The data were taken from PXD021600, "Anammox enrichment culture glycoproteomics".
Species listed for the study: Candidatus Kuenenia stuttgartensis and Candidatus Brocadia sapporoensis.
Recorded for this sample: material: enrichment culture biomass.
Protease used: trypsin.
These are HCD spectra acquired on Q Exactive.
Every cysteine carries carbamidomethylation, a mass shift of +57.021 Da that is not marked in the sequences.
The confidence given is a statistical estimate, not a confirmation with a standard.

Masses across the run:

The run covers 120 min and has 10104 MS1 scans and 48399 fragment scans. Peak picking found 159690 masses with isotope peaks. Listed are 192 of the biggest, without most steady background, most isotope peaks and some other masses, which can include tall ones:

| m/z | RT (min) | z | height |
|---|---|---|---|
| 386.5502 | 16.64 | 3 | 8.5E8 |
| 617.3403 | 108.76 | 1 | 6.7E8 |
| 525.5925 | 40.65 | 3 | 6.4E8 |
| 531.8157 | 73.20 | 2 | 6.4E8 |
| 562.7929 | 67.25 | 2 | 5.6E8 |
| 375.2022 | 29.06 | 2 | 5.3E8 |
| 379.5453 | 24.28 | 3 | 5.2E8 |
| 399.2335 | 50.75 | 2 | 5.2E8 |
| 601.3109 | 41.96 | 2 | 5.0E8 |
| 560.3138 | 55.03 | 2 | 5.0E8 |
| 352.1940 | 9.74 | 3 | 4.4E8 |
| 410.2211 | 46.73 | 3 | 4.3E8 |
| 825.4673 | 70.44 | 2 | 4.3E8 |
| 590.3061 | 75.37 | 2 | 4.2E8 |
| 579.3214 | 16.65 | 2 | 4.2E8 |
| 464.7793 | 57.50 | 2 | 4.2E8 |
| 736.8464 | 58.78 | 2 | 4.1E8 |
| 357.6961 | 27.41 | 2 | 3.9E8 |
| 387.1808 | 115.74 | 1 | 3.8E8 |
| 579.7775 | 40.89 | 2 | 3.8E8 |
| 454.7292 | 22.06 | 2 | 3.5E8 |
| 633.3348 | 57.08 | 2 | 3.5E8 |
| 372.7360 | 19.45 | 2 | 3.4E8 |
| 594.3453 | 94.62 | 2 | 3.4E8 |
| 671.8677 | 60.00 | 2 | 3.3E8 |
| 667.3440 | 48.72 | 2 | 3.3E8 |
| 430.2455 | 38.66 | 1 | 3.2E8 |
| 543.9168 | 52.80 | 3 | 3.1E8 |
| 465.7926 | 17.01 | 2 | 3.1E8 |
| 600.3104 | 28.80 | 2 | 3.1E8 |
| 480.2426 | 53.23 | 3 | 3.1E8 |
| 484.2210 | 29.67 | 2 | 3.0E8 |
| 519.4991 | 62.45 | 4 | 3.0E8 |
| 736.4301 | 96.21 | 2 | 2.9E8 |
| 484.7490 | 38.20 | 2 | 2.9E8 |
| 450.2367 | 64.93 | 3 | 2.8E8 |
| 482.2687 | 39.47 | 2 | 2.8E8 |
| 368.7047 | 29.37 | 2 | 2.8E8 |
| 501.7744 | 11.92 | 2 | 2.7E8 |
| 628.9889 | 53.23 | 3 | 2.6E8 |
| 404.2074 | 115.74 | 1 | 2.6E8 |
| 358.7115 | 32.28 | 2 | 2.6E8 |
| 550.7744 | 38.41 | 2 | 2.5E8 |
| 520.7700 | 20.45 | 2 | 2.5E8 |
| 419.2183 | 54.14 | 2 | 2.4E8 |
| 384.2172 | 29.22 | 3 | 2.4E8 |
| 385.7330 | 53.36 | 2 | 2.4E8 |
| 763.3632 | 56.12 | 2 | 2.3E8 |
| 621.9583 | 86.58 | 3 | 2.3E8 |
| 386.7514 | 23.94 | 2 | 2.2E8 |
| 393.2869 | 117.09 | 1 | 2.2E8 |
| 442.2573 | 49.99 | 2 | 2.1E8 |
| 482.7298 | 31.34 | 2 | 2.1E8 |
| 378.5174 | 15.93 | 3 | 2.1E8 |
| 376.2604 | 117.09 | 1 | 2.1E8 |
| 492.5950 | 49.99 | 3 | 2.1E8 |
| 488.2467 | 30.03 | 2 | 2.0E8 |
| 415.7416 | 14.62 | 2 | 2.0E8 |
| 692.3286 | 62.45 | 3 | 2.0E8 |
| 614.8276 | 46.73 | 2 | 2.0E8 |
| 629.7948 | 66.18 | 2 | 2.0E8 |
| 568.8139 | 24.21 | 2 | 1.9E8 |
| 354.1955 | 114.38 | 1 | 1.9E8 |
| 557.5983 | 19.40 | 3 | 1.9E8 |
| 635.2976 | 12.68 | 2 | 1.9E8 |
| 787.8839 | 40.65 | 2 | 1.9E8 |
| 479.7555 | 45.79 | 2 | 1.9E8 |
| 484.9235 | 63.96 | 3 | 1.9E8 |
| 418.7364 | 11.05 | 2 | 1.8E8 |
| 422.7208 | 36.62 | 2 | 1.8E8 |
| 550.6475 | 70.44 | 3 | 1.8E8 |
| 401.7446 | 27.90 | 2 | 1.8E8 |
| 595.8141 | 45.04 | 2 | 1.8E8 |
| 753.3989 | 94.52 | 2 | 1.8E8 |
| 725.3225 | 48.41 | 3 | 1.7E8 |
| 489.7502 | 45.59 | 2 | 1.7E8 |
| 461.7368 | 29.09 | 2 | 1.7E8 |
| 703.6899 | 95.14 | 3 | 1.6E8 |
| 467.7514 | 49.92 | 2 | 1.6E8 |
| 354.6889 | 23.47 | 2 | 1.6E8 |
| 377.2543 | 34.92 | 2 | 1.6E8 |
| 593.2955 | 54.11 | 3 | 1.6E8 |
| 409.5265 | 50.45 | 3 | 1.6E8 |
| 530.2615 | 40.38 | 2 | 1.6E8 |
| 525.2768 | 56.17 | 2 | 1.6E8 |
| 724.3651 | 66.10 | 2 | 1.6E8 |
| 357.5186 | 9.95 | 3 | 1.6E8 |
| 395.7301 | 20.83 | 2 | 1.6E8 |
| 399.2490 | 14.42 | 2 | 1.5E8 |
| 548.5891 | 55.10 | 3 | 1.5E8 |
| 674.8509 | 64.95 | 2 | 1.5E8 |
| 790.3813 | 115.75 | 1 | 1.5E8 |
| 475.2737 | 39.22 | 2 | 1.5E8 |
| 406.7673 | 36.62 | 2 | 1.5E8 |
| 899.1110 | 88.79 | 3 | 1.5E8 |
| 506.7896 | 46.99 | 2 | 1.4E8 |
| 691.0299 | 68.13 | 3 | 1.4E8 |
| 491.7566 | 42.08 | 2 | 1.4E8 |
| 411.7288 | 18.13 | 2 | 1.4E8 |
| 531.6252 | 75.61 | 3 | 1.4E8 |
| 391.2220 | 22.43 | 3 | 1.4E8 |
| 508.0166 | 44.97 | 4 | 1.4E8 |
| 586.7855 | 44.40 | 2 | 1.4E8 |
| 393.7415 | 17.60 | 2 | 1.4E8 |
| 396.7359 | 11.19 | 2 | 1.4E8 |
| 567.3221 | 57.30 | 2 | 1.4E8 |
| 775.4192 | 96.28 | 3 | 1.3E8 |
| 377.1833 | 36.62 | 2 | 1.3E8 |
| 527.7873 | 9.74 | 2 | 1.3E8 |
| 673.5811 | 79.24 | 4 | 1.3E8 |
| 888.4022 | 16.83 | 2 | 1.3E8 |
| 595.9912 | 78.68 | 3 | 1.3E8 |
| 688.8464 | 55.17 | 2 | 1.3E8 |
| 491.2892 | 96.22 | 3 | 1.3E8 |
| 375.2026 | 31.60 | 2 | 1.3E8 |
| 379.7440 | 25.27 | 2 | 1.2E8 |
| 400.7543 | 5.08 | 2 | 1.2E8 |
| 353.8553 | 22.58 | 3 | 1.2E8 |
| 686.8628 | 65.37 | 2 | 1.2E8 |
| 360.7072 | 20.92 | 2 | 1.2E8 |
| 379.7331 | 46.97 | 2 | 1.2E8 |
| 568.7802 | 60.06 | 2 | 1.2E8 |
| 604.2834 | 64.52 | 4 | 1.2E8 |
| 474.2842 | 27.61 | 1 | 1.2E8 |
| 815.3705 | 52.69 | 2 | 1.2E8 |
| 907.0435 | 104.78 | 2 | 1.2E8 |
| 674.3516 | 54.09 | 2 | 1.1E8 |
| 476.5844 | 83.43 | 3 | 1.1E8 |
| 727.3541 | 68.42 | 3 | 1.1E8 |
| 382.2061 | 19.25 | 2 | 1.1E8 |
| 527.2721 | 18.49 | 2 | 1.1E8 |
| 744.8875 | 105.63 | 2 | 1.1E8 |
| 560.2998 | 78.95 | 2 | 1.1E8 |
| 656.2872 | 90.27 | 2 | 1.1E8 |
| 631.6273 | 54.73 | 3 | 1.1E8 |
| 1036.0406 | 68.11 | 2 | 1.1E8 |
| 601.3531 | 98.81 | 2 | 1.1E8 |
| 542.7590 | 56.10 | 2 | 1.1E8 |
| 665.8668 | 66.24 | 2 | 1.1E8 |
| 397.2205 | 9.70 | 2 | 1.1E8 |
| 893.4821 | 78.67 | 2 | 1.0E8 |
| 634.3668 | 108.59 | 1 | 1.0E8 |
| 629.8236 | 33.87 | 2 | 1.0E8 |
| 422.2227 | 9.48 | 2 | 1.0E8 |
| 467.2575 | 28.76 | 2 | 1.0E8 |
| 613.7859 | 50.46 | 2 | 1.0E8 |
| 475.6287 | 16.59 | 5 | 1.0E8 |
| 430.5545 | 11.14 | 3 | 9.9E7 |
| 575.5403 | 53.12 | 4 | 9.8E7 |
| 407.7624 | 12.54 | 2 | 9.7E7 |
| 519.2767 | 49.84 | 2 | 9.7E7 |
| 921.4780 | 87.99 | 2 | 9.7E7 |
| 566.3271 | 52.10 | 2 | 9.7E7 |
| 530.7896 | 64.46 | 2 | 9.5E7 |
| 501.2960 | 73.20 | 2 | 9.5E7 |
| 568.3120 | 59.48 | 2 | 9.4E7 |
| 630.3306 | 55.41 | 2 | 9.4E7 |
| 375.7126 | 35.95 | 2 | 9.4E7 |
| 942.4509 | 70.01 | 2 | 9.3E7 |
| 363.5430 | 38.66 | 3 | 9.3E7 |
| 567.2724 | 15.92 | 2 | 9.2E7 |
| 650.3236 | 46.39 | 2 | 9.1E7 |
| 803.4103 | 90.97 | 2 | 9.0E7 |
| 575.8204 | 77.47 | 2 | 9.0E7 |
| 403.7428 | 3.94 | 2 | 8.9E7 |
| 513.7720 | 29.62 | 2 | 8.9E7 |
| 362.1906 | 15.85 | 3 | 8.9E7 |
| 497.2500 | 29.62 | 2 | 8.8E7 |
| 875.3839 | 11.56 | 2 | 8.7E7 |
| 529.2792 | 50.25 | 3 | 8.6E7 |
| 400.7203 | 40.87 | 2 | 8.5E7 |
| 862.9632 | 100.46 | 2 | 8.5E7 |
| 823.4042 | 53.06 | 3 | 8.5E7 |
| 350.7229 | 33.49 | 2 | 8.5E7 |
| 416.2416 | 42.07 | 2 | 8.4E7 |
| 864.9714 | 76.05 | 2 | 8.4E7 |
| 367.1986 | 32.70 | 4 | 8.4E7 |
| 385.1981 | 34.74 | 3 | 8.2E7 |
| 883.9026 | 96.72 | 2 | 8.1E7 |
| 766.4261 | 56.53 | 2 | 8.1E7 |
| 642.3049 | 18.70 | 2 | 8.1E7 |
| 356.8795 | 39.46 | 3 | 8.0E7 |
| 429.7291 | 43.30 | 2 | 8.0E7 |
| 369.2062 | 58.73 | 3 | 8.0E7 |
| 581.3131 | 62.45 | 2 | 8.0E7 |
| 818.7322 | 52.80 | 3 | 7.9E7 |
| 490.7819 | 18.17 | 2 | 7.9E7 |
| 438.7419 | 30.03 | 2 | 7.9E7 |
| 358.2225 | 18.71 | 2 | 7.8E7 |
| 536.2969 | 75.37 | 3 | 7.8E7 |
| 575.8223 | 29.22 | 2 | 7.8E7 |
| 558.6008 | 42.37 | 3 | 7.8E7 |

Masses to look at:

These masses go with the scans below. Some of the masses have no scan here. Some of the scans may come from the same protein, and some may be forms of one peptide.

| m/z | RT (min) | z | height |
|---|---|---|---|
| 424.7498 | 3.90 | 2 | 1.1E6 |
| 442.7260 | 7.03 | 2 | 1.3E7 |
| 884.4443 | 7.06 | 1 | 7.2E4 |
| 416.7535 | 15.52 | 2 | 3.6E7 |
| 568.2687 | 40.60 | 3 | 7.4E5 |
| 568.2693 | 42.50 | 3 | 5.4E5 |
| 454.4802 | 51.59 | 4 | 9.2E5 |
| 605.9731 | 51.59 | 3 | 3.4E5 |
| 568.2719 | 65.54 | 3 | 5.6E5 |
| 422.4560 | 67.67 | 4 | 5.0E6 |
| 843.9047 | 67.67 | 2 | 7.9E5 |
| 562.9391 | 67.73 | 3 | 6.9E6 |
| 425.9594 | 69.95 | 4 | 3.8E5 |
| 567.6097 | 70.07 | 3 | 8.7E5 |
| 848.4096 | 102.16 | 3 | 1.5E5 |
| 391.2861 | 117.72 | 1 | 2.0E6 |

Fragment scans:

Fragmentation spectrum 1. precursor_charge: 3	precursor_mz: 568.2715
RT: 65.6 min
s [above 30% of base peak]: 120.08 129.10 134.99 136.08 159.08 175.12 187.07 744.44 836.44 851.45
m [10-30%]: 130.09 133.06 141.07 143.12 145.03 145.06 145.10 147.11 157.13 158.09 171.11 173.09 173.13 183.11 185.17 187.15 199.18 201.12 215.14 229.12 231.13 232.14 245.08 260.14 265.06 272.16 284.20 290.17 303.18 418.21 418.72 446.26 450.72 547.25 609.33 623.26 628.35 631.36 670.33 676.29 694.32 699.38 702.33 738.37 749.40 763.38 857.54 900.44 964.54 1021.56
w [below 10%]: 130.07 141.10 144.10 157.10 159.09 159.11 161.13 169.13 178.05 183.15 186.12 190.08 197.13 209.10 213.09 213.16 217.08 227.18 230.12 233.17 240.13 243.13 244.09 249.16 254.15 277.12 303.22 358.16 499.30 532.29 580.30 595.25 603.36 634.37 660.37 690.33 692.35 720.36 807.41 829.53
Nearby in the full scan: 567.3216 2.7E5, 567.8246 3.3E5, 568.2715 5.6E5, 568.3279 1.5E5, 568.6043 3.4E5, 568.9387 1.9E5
Leading candidate: DAIDEMKHAEM(+15.99)LAGR (99%)
Source protein: Bacterioferritin (bfr, Q1Q315, Kuenenia stuttgartiensis)
Assigned peaks: {"y1-NH3": 158.09, "a2": 159.08, "y1": 175.12, "b2": 187.07, "y2": 232.14, "a3": 272.16, "y3": 303.18, "y8-CH4SO++": 418.72, "y8++": 450.72, "y5-CH4SO": 499.30, "y10++": 580.30, "y6-CH4SO": 628.35, "y12-CH4SO++": 670.33, "y6": 692.35, "y7-CH4SO": 699.38, "y12++": 702.33, "y7": 763.38, "y8-CH4SO": 836.44, "y8": 900.44, "y9-CH4SO": 964.54}

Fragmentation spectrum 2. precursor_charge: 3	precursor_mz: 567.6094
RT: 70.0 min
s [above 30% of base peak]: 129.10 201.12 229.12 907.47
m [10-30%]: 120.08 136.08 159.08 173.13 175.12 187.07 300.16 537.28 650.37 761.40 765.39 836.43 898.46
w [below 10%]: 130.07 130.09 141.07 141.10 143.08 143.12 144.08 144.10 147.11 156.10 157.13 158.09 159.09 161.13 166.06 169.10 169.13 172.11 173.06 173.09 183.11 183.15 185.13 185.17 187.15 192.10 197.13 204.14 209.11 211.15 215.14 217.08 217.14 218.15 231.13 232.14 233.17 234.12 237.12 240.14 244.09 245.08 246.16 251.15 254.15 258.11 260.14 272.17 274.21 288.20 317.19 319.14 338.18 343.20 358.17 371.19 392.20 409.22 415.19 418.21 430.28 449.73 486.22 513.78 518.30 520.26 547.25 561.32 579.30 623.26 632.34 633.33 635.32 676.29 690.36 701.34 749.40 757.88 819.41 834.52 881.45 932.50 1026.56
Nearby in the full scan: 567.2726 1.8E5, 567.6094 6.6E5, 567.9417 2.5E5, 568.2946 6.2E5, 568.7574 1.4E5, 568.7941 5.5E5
Relative to scan 1, this peptide measures about 1.99 Da lighter. Recurring here: that scan's b2. Moved by the same mass, divided by the ion's charge: scan 1's y6 to 690.36, y7 to 761.40, y8 to 898.46, y8++ to 449.73, y10++ to 579.30.
Leading candidate: DAIDEMKHAEMLAGR(+14.02) (60%); another sequence or form (40%)
Source protein: Bacterioferritin (bfr, Q1Q315, Kuenenia stuttgartiensis), if the peptide is right
Assigned peaks: {"a2": 159.08, "y1-NH3": 172.11, "b2": 187.07, "y2": 246.16, "b3": 300.16, "y3": 317.19, "y4": 430.28, "y8++": 449.73, "y9++": 513.78, "y5": 561.32, "y10++": 579.30, "y6": 690.36, "y12++": 701.34, "y13++": 757.88, "y7": 761.40, "y8": 898.46, "y9": 1026.56}

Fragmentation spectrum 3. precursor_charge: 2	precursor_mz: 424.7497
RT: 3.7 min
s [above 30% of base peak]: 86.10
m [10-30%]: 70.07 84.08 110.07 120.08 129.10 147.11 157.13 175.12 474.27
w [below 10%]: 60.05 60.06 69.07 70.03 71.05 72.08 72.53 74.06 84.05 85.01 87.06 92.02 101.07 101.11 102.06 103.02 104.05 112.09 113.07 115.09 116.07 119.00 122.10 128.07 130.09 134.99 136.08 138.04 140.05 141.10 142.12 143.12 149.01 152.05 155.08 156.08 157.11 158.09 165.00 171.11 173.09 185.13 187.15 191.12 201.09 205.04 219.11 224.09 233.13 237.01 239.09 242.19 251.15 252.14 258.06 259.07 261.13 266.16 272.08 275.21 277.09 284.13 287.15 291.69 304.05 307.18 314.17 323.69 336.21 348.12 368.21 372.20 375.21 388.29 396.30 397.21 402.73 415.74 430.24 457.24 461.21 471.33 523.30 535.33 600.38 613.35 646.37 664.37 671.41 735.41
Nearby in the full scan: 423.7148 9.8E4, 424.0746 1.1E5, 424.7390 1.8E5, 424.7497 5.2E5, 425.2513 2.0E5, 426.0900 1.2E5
Leading candidate: LAEM(+15.99)LKK (99%)
Source protein: Bacterioferritin (bfr, Q1Q315, Kuenenia stuttgartiensis)
Assigned peaks: {"imm E-H2O": 84.05, "imm K-NH3": 84.08, "imm L/I": 86.10, "imm K": 101.11, "imm E": 102.06, "imm M": 104.05, "y1-H2O": 129.10, "y1-NH3": 130.09, "y1": 147.11, "a2": 157.13, "b2": 185.13, "y2": 275.21, "b3": 314.17, "y5-H2O++": 323.69, "y6-CH4SO++": 336.21, "internal AEM(+15.99)": 348.12, "y6++": 368.21, "y3": 388.29, "b4-CH4SO": 397.21, "b4": 461.21, "y4-CH4SO": 471.33, "y4": 535.33, "y5-CH4SO": 600.38, "y5-H2O": 646.37, "y5": 664.37, "y6-CH4SO": 671.41, "y6": 735.41}

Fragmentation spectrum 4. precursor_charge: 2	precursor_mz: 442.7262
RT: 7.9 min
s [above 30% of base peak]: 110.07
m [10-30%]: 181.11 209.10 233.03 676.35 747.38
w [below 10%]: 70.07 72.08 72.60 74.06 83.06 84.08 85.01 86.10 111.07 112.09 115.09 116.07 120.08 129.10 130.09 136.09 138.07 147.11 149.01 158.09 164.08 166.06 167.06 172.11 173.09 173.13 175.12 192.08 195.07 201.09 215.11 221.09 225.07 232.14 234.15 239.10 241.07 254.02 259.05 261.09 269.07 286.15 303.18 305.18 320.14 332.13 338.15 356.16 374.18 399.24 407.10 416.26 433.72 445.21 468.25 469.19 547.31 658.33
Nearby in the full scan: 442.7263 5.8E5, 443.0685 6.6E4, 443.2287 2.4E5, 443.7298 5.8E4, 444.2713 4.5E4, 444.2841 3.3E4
Relative to scan 1, this peptide measures about 818.35 Da lighter. The peaks in common include scan 1's y1, y2 and y3.
Leading candidate: HAEMLAGR (99%)
Source protein: Bacterioferritin (bfr, Q1Q315, Kuenenia stuttgartiensis)
Assigned peaks: {"imm L/I": 86.10, "imm H": 110.07, "imm R-NH3": 112.09, "y1-NH3": 158.09, "internal AE-CO": 173.09, "y1": 175.12, "a2": 181.11, "internal AE": 201.09, "b2": 209.10, "y2-NH3": 215.11, "y2": 232.14, "internal EM": 261.09, "y3-NH3": 286.15, "y3": 303.18, "b3-H2O": 320.14, "internal AEM": 332.13, "b3": 338.15, "internal EML-H2O": 356.16, "internal EML": 374.18, "y4-NH3": 399.24, "y4": 416.26, "prec-H2O++": 433.72, "internal AEML": 445.21, "b4": 469.19, "y5": 547.31, "y6-H2O": 658.33, "y6": 676.35, "y7": 747.38}

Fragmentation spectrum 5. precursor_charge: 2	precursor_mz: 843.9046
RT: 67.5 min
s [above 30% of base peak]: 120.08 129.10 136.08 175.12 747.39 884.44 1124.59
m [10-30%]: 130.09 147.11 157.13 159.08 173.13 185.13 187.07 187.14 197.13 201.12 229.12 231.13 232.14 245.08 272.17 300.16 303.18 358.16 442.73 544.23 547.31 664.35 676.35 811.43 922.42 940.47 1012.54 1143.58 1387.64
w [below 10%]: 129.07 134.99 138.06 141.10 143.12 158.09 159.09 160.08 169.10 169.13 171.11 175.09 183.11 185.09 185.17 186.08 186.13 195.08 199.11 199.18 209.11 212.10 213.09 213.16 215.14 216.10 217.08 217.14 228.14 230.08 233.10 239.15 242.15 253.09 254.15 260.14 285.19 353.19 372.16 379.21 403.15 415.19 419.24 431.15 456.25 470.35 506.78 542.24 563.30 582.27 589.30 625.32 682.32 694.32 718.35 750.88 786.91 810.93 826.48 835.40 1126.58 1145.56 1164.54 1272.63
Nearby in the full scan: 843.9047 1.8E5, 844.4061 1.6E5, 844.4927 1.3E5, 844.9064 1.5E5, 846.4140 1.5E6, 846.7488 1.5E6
Against scan 1, the neutral mass is about 16.00 Da lighter. The peaks in common include scan 1's b2, y1, y2 and y3. Moved by the same mass, divided by the ion's charge: scan 1's y6 to 676.35, y7 to 747.39, y8 to 884.44, y8++ to 442.73, y12++ to 694.32.
Leading candidate: DAIDEMKHAEMLAGR (99%)
Source protein: Bacterioferritin (bfr, Q1Q315, Kuenenia stuttgartiensis)
Assigned peaks: {"y1-NH3": 158.09, "a2": 159.08, "y1": 175.12, "b2": 187.07, "y2": 232.14, "internal LAG": 242.15, "b3": 300.16, "y3": 303.18, "internal IDE": 358.16, "b4": 415.19, "y8++": 442.73, "y9++": 506.78, "b5": 544.23, "y5": 547.31, "y10-H2O++": 563.30, "y6": 676.35, "y12++": 694.32, "y7": 747.39, "y13++": 750.88, "prec-NH3++": 835.40, "y8": 884.44, "b8-H2O": 922.42, "y9": 1012.54, "y10": 1143.58, "y11": 1272.63, "y12": 1387.64}

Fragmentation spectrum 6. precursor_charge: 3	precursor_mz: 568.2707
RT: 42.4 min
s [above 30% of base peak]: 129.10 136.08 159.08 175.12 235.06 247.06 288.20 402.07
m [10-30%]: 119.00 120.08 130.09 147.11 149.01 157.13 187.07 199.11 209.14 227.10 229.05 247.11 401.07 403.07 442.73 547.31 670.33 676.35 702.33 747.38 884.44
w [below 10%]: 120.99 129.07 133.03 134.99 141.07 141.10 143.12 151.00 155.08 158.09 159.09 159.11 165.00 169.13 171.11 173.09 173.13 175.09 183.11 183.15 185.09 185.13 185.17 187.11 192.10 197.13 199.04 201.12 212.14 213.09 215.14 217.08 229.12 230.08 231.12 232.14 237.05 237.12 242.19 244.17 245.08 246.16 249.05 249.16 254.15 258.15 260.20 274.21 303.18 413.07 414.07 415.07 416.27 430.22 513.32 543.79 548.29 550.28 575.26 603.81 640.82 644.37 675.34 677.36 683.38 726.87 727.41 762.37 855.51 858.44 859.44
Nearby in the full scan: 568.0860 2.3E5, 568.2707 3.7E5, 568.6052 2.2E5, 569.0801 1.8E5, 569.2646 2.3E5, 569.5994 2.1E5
Same precursor as scan 1, but 23 min earlier. A modification may sit on another residue here, which would move the fragments between the two sites. Shared peaks include scan 1's b2, y1, y2, y3 and y12++.
Leading candidate: DAIDEM(+15.99)KHAEMLAGR (99%)
Source protein: Bacterioferritin (bfr, Q1Q315, Kuenenia stuttgartiensis)
Assigned peaks: {"y1-NH3": 158.09, "a2": 159.08, "y1": 175.12, "b2": 187.07, "y2": 232.14, "y3": 303.18, "y4": 416.27, "y8++": 442.73, "y5": 547.31, "y12-CH4SO++": 670.33, "y6": 676.35, "y12++": 702.33, "y7": 747.38, "y8": 884.44}

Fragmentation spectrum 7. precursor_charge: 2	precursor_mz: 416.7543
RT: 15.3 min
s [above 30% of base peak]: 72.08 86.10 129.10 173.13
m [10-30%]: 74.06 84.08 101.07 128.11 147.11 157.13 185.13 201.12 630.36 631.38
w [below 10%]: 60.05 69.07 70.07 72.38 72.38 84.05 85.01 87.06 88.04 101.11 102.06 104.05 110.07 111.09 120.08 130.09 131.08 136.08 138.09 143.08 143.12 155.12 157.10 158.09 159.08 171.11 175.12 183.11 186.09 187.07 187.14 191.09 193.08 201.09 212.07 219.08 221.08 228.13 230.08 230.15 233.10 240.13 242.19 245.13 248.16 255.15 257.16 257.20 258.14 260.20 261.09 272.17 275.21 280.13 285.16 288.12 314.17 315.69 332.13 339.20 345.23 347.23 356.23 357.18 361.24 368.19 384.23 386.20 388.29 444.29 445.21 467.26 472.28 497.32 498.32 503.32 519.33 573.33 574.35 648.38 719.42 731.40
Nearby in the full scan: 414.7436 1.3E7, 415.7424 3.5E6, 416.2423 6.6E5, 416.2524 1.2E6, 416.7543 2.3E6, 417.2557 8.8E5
Against scan 3, the neutral mass is about 15.99 Da lighter. Recurring here: that scan's b2, b3, y1, y2 and y3. Shifted by that mass: that scan's b4 to 445.21, y4 to 519.33, y5 to 648.38, y6 to 719.42.
Leading candidate: LAEMLKK (99%)
Source protein: Bacterioferritin (bfr, Q1Q315, Kuenenia stuttgartiensis)
Assigned peaks: {"imm E-H2O": 84.05, "imm K-NH3": 84.08, "imm L/I": 86.10, "imm K": 101.11, "imm E": 102.06, "imm M": 104.05, "y1-H2O": 129.10, "y1-NH3": 130.09, "y1": 147.11, "a2": 157.13, "b2": 185.13, "y2-H2O": 257.20, "y2": 275.21, "b3": 314.17, "y5-H2O++": 315.69, "internal AEM": 332.13, "y3": 388.29, "b4": 445.21, "y4": 519.33, "y5-H2O": 630.36, "y5": 648.38, "y6": 719.42}
Likely co-fragmented peptide: VTGEVAVR, charge 2, m/z 415.74; its peaks: y1 175.12, b2 201.12, b3 258.14, y3 345.23, y4 444.29, y5 573.33, y7 731.40

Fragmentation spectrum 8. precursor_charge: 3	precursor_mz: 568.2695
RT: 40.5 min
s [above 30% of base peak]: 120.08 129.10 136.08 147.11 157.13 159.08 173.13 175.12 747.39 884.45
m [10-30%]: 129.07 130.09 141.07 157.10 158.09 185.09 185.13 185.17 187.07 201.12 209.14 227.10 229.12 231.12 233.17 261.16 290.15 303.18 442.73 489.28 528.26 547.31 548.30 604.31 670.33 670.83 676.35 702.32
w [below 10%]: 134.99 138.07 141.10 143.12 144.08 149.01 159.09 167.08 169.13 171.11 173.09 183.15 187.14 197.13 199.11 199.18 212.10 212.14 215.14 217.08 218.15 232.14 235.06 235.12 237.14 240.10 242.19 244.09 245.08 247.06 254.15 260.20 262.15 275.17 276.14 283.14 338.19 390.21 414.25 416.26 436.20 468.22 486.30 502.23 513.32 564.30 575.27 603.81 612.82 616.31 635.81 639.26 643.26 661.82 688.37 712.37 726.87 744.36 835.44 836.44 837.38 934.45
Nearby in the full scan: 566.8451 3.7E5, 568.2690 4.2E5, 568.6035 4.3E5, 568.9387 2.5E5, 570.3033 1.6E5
Same precursor as scan 6, but 2 min earlier. Shared peaks include that scan's y3, y4, y5, y6, y7, y8, y8++ and y12++.
Leading candidate: DAIDEM(+15.99)KHAEMLAGR (99%)
Source protein: Bacterioferritin (bfr, Q1Q315, Kuenenia stuttgartiensis)
Assigned peaks: {"y1-NH3": 158.09, "a2": 159.08, "y1": 175.12, "b2": 187.07, "y2": 232.14, "y3": 303.18, "y4": 416.26, "y8++": 442.73, "y5": 547.31, "y11-H2O++": 635.81, "y12-CH4SO++": 670.33, "y12-CH4SO++ isotope": 670.83, "y6": 676.35, "y12++": 702.32, "y7": 747.39, "y8": 884.45}

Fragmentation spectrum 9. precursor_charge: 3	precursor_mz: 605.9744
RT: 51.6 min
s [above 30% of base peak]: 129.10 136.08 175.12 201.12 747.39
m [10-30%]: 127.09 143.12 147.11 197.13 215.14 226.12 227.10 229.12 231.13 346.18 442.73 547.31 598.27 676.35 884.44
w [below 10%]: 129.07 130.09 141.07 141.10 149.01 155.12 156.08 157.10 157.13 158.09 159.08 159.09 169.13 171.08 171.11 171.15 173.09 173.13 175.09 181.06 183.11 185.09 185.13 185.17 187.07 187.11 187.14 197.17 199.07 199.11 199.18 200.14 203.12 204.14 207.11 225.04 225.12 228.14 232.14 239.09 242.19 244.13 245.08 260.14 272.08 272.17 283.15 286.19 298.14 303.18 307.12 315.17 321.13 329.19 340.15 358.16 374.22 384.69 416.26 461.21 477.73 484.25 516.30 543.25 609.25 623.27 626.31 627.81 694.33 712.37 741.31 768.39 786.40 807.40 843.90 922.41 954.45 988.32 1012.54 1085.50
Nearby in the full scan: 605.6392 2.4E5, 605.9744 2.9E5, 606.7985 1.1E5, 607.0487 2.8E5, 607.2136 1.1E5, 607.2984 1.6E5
Leading candidate: KDAIDEMKHAEMLAGR picked at isotope +1 (99%)
Source protein: Bacterioferritin (bfr, Q1Q315, Kuenenia stuttgartiensis)
Assigned peaks: {"y1-NH3": 158.09, "y1": 175.12, "b2-H2O": 226.12, "b2-NH3": 227.10, "y2": 232.14, "b2": 244.13, "b3-NH3": 298.14, "y3": 303.18, "b3": 315.17, "internal IDE-H2O": 340.15, "internal IDE": 358.16, "y4": 416.26, "y8++": 442.73, "y5": 547.31, "y11-H2O++": 627.81, "y6": 676.35, "y12++": 694.33, "y7": 747.39, "y14++": 786.40, "y15++": 843.90, "y8": 884.44, "y9": 1012.54}

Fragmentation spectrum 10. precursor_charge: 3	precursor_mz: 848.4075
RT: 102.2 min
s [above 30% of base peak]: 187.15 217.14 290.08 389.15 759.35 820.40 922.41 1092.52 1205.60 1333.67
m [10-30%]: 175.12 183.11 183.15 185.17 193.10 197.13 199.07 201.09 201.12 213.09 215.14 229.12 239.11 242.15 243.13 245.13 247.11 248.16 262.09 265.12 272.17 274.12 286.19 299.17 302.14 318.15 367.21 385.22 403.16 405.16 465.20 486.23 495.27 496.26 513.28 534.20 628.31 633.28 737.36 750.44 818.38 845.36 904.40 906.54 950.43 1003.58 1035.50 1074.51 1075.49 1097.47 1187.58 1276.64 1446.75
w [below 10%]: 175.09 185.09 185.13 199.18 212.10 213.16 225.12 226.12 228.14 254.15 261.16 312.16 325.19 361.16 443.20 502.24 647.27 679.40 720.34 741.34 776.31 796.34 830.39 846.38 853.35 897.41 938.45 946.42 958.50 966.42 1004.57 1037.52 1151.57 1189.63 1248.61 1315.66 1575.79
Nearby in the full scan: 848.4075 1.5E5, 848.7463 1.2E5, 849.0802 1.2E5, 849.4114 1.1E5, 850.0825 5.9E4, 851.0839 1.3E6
Leading candidate: MLCEVYTAEIGAIGIYMDQHTK (99%)
Source protein: Bacterioferritin (bfr, Q1Q315, Kuenenia stuttgartiensis)
Assigned peaks: {"internal AI": 185.13, "internal AE": 201.09, "internal EV-CO": 201.12, "internal EI-CO": 215.14, "a2": 217.14, "internal EI-H2O": 225.12, "internal EV": 229.12, "internal HT": 239.11, "internal IGA": 242.15, "internal EI": 243.13, "b2": 245.13, "internal YT-H2O": 247.11, "y2": 248.16, "internal CE-CO": 262.09, "internal YT": 265.12, "internal LC": 274.12, "internal CE": 290.08, "internal GAIG": 299.17, "internal TAE": 302.14, "y3-H2O": 367.21, "y3": 385.22, "internal CEV": 389.15, "internal LCE": 403.16, "b3": 405.16, "internal YTAE": 465.20, "y4-H2O": 495.27, "internal LCEV": 502.24, "y4": 513.28, "b4": 534.20, "y5": 628.31, "b5": 633.28, "y6-H2O": 741.34, "y6": 759.35, "b6": 796.34, "y7-H2O": 904.40, "y7": 922.41, "y8": 1035.50, "y9-H2O": 1074.51, "y9-NH3": 1075.49, "y9": 1092.52, "b9": 1097.47, "y10": 1205.60, "y11": 1276.64, "y12-H2O": 1315.66, "y12": 1333.67, "y13": 1446.75, "y14": 1575.79}

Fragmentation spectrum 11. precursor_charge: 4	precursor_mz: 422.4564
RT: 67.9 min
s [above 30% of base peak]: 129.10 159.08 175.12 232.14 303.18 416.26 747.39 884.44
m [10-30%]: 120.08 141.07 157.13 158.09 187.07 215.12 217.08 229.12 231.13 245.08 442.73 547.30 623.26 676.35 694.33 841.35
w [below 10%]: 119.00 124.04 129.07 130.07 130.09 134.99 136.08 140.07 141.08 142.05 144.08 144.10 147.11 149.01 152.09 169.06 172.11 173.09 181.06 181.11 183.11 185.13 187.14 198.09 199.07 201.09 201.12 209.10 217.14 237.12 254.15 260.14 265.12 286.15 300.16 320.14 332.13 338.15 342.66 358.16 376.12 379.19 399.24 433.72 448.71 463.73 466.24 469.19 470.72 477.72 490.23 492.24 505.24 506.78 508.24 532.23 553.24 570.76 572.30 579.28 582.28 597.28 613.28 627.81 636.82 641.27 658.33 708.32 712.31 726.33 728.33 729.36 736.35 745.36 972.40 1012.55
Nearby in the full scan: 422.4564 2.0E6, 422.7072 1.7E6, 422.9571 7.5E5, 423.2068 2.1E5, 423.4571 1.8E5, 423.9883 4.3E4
The same neutral mass as scan 5, at another charge and at about the same time. Recurring here: scan 5's y5, y6, y7, y8, y8++, y9, y9++ and y12++.
Leading candidate: DAIDEMKHAEMLAGR (99%)
Source protein: Bacterioferritin (bfr, Q1Q315, Kuenenia stuttgartiensis)
Assigned peaks: {"internal AG": 129.07, "y3++": 152.09, "internal AI-CO": 157.13, "y1-NH3": 158.09, "a2": 159.08, "b2-H2O": 169.06, "internal AE-CO": 173.09, "y1": 175.12, "internal HA-CO": 181.11, "internal AI": 185.13, "b2": 187.07, "internal AE": 201.09, "internal ID-CO": 201.12, "internal HA": 209.10, "y2-NH3": 215.12, "internal DE-CO": 217.08, "internal ID": 229.12, "y2": 232.14, "internal DE": 245.08, "internal MK": 260.14, "y3-NH3": 286.15, "b3": 300.16, "y3": 303.18, "internal HAE-H2O": 320.14, "internal AEM": 332.13, "internal HAE": 338.15, "internal IDE": 358.16, "internal DEM": 376.12, "y4-NH3": 399.24, "y4": 416.26, "y8-H2O++": 433.72, "y8++": 442.73, "internal KHAE": 466.24, "internal HAEM": 469.19, "b8++": 470.72, "y9++": 506.78, "y5": 547.30, "b10++": 570.76, "y10++": 572.30, "y11-H2O++": 627.81, "y11++": 636.82, "y6-H2O": 658.33, "y6": 676.35, "y12++": 694.33, "b13++": 728.33, "y7": 747.39, "y8": 884.44, "y9": 1012.55}

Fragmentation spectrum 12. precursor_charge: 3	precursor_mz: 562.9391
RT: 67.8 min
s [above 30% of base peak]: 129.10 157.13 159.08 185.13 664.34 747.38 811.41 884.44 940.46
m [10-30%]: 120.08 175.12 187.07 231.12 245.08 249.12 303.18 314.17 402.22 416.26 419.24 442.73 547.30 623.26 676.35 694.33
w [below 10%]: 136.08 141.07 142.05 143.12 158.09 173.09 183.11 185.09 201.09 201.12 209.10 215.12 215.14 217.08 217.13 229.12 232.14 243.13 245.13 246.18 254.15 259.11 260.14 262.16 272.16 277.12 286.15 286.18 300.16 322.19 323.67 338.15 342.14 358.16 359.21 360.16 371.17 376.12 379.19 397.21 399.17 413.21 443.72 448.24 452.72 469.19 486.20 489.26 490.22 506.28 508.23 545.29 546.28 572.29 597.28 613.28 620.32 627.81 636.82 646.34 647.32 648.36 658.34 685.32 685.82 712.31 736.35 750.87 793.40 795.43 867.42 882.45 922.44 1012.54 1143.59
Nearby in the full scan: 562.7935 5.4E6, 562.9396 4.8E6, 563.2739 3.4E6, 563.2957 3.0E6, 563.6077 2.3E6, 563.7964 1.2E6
Same neutral mass as scan 5, at another charge and at about the same time. The peaks in common include that scan's y6, y7, y8, y8++, y9, y10, y12++ and y13++.
Leading candidate: DAIDEMKHAEMLAGR (99%)
Source protein: Bacterioferritin (bfr, Q1Q315, Kuenenia stuttgartiensis)
Assigned peaks: {"y1-NH3": 158.09, "a2": 159.08, "y1": 175.12, "b2": 187.07, "y2-NH3": 215.12, "y2": 232.14, "a3": 272.16, "y3-NH3": 286.15, "b3": 300.16, "y3": 303.18, "internal HAE": 338.15, "internal IDE": 358.16, "internal DEM": 376.12, "y4": 416.26, "y8++": 442.73, "internal HAEM": 469.19, "y5": 547.30, "y10++": 572.29, "y11-H2O++": 627.81, "y11++": 636.82, "y6-H2O": 658.34, "y6": 676.35, "y12-H2O++": 685.32, "y12-NH3++": 685.82, "y12++": 694.33, "y7": 747.38, "y13++": 750.87, "y8-NH3": 867.42, "y8": 884.44, "y9": 1012.54, "y10": 1143.59}
Likely co-fragmented peptide: ALEFTGSPFR, charge 2, m/z 562.79; its peaks: b2 185.13, b3 314.17, y2 322.19, y3 419.24, y4 506.28, y6 664.34, y7 811.41, y8 940.46

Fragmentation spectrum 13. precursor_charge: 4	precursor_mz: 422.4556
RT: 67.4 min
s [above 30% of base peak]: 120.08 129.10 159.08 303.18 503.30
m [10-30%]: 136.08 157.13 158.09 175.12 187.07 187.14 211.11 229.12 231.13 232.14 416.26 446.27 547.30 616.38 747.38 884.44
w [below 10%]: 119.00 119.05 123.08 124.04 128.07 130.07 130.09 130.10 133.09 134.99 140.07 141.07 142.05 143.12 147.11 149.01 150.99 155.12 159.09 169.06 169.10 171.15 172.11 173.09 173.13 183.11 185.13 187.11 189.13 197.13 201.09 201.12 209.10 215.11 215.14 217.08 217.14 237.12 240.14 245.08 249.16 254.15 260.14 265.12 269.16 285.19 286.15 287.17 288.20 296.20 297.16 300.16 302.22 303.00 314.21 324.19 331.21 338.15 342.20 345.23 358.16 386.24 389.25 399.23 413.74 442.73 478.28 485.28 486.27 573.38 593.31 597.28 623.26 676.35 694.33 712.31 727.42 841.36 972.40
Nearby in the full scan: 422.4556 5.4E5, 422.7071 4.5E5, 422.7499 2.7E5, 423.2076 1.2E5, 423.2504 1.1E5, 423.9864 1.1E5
Same neutral mass as scan 5, in a different charge state and at about the same time. The peaks in common include that scan's y2, y3, y5, y6, y7, y8, y8++ and y12++.
Leading candidate: DAIDEMKHAEMLAGR (99%)
Source protein: Bacterioferritin (bfr, Q1Q315, Kuenenia stuttgartiensis)
Assigned peaks: {"y1-NH3": 158.09, "a2": 159.08, "b2-H2O": 169.06, "y1": 175.12, "b2": 187.07, "y2-NH3": 215.11, "y2": 232.14, "y3-NH3": 286.15, "b3": 300.16, "y3": 303.18, "internal HAE": 338.15, "internal IDE": 358.16, "y4": 416.26, "y8++": 442.73, "y5": 547.30, "y6": 676.35, "y12++": 694.33, "y7": 747.38, "y8": 884.44}

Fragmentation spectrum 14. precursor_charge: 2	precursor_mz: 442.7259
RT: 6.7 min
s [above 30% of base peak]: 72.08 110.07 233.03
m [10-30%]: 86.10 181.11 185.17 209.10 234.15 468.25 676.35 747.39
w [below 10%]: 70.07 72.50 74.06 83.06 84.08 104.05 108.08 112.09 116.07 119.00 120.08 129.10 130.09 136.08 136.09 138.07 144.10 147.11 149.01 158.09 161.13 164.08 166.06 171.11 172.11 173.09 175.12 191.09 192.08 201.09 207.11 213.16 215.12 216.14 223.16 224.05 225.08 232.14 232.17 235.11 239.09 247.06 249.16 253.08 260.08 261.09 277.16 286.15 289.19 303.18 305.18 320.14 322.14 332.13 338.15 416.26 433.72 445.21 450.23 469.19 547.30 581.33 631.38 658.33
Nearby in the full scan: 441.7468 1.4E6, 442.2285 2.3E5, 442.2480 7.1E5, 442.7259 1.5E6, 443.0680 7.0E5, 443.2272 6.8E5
Same precursor as scan 4. Recurring here: scan 4's b4, y1, y2, y3, y4, y5, y6 and y7.
Leading candidate: HAEMLAGR (99%)
Source protein: Bacterioferritin (bfr, Q1Q315, Kuenenia stuttgartiensis)
Assigned peaks: {"imm L/I": 86.10, "imm M": 104.05, "imm H": 110.07, "imm R-NH3": 112.09, "y1-NH3": 158.09, "internal AE-CO": 173.09, "y1": 175.12, "a2": 181.11, "b2-H2O": 191.09, "internal AE": 201.09, "b2": 209.10, "y2-NH3": 215.12, "y2": 232.14, "internal EM": 261.09, "y3-NH3": 286.15, "y3": 303.18, "b3-H2O": 320.14, "internal AEM": 332.13, "b3": 338.15, "y4": 416.26, "prec-H2O++": 433.72, "internal AEML": 445.21, "b4": 469.19, "y5": 547.30, "y6-H2O": 658.33, "y6": 676.35, "y7": 747.39}

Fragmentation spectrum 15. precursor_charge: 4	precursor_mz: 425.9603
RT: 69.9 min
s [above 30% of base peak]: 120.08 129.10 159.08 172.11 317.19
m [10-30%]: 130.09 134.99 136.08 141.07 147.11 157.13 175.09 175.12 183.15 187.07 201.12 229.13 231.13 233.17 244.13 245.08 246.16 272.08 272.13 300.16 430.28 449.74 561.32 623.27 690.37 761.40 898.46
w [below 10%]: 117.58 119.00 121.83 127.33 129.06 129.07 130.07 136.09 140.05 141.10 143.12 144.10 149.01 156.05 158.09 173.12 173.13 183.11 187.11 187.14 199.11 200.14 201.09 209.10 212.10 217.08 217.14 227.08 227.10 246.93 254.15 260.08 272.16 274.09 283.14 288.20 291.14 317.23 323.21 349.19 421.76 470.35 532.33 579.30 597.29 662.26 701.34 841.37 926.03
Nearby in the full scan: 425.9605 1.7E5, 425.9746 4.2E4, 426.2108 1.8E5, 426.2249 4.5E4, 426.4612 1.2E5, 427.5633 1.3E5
Relative to scan 11, the neutral mass is about 14.02 Da heavier. The peaks in common include that scan's b2. Shifted by that mass: that scan's y2 to 246.16, y3 to 317.19, y4 to 430.28, y5 to 561.32, y6 to 690.37.
Leading candidate: DAIDEMKHAEMLAGR(+14.02) (65%); another sequence or form (35%)
Source protein: Bacterioferritin (bfr, Q1Q315, Kuenenia stuttgartiensis), if the peptide is right
Assigned peaks: {"a2": 159.08, "y1-NH3": 172.11, "b2": 187.07, "y2-NH3": 229.13, "y2": 246.16, "a3": 272.16, "y3-NH3": 300.16, "y3": 317.19, "y4": 430.28, "y8++": 449.74, "y5": 561.32, "y10++": 579.30, "y6": 690.37, "y12++": 701.34, "y7": 761.40, "y8": 898.46}

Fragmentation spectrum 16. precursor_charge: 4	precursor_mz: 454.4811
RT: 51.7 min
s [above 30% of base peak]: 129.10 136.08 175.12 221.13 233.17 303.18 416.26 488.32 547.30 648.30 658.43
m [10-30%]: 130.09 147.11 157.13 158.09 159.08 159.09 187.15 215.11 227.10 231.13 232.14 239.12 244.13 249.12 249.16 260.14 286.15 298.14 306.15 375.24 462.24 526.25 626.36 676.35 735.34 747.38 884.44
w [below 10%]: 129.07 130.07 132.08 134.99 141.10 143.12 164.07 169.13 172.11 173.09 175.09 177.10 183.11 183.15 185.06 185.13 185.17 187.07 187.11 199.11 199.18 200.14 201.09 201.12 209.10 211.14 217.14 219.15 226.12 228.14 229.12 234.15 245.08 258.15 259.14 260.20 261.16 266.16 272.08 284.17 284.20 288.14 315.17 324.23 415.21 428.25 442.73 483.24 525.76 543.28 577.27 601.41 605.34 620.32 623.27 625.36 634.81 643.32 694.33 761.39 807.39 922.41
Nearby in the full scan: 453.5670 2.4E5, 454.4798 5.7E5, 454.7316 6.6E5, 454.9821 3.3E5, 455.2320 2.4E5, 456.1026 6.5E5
Compared with scan 11, this peptide measures about 128.10 Da heavier. The peaks in common include scan 11's y3, y4, y5, y6, y7, y8, y8++ and y12++. Shifted by that mass, divided by the ion's charge: that scan's b2 to 315.17 (b3 here), b3 to 428.25 (b4 here), b10++ to 634.81 (b11++ here).
Leading candidate: KDAIDEMKHAEMLAGR (99%)
Source protein: Bacterioferritin (bfr, Q1Q315, Kuenenia stuttgartiensis)
Assigned peaks: {"y1-NH3": 158.09, "y1": 175.12, "y2-NH3": 215.11, "b2-H2O": 226.12, "b2-NH3": 227.10, "y2": 232.14, "b2": 244.13, "y3-NH3": 286.15, "b3-NH3": 298.14, "y3": 303.18, "b3": 315.17, "y4": 416.26, "b4": 428.25, "y8++": 442.73, "b9-H2O++": 525.76, "b5-NH3": 526.25, "b5": 543.28, "y5": 547.30, "b11++": 634.81, "y6": 676.35, "y12++": 694.33, "y7": 747.38, "y8": 884.44}
Likely co-fragmented peptide: FLADWEK, charge 2, m/z 454.73; its peaks: y1 147.11, b2 261.16, y3 462.24, y4 577.27, y5 648.30, y6 761.39

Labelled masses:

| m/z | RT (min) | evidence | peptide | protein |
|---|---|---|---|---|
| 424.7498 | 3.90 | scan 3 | LAEM(+15.99)LKK | bfr |
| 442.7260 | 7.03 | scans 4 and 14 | HAEMLAGR | bfr |
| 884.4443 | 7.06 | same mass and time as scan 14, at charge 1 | HAEMLAGR | bfr |
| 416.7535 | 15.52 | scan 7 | LAEMLKK | bfr |
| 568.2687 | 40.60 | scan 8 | DAIDEM(+15.99)KHAEMLAGR | bfr |
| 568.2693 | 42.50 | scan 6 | DAIDEM(+15.99)KHAEMLAGR | bfr |
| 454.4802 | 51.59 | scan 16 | KDAIDEMKHAEMLAGR | bfr |
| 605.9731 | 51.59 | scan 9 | KDAIDEMKHAEMLAGR picked at isotope +1 | bfr |
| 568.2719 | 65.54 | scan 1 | DAIDEMKHAEM(+15.99)LAGR | bfr |
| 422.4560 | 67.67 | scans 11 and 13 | DAIDEMKHAEMLAGR | bfr |
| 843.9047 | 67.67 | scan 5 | DAIDEMKHAEMLAGR | bfr |
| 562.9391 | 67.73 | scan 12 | DAIDEMKHAEMLAGR | bfr |
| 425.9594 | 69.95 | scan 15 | DAIDEMKHAEMLAGR(+14.02) (uncertain) | bfr, if the peptide is right |
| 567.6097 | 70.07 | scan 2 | DAIDEMKHAEMLAGR(+14.02) (uncertain) | bfr, if the peptide is right |
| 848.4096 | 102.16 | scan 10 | MLCEVYTAEIGAIGIYMDQHTK | bfr |
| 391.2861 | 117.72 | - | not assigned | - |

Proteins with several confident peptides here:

- Scans 1, 3, 4, 5, 6, 7, 8, 9, 10, 11, 12, 13, 14 and 16: 5 peptides of Bacterioferritin (bfr, Q1Q315, Kuenenia stuttgartiensis). These scans cover residues 11-32 and 41-62 of its 156 residues. Scans 2 and 15 may belong here too.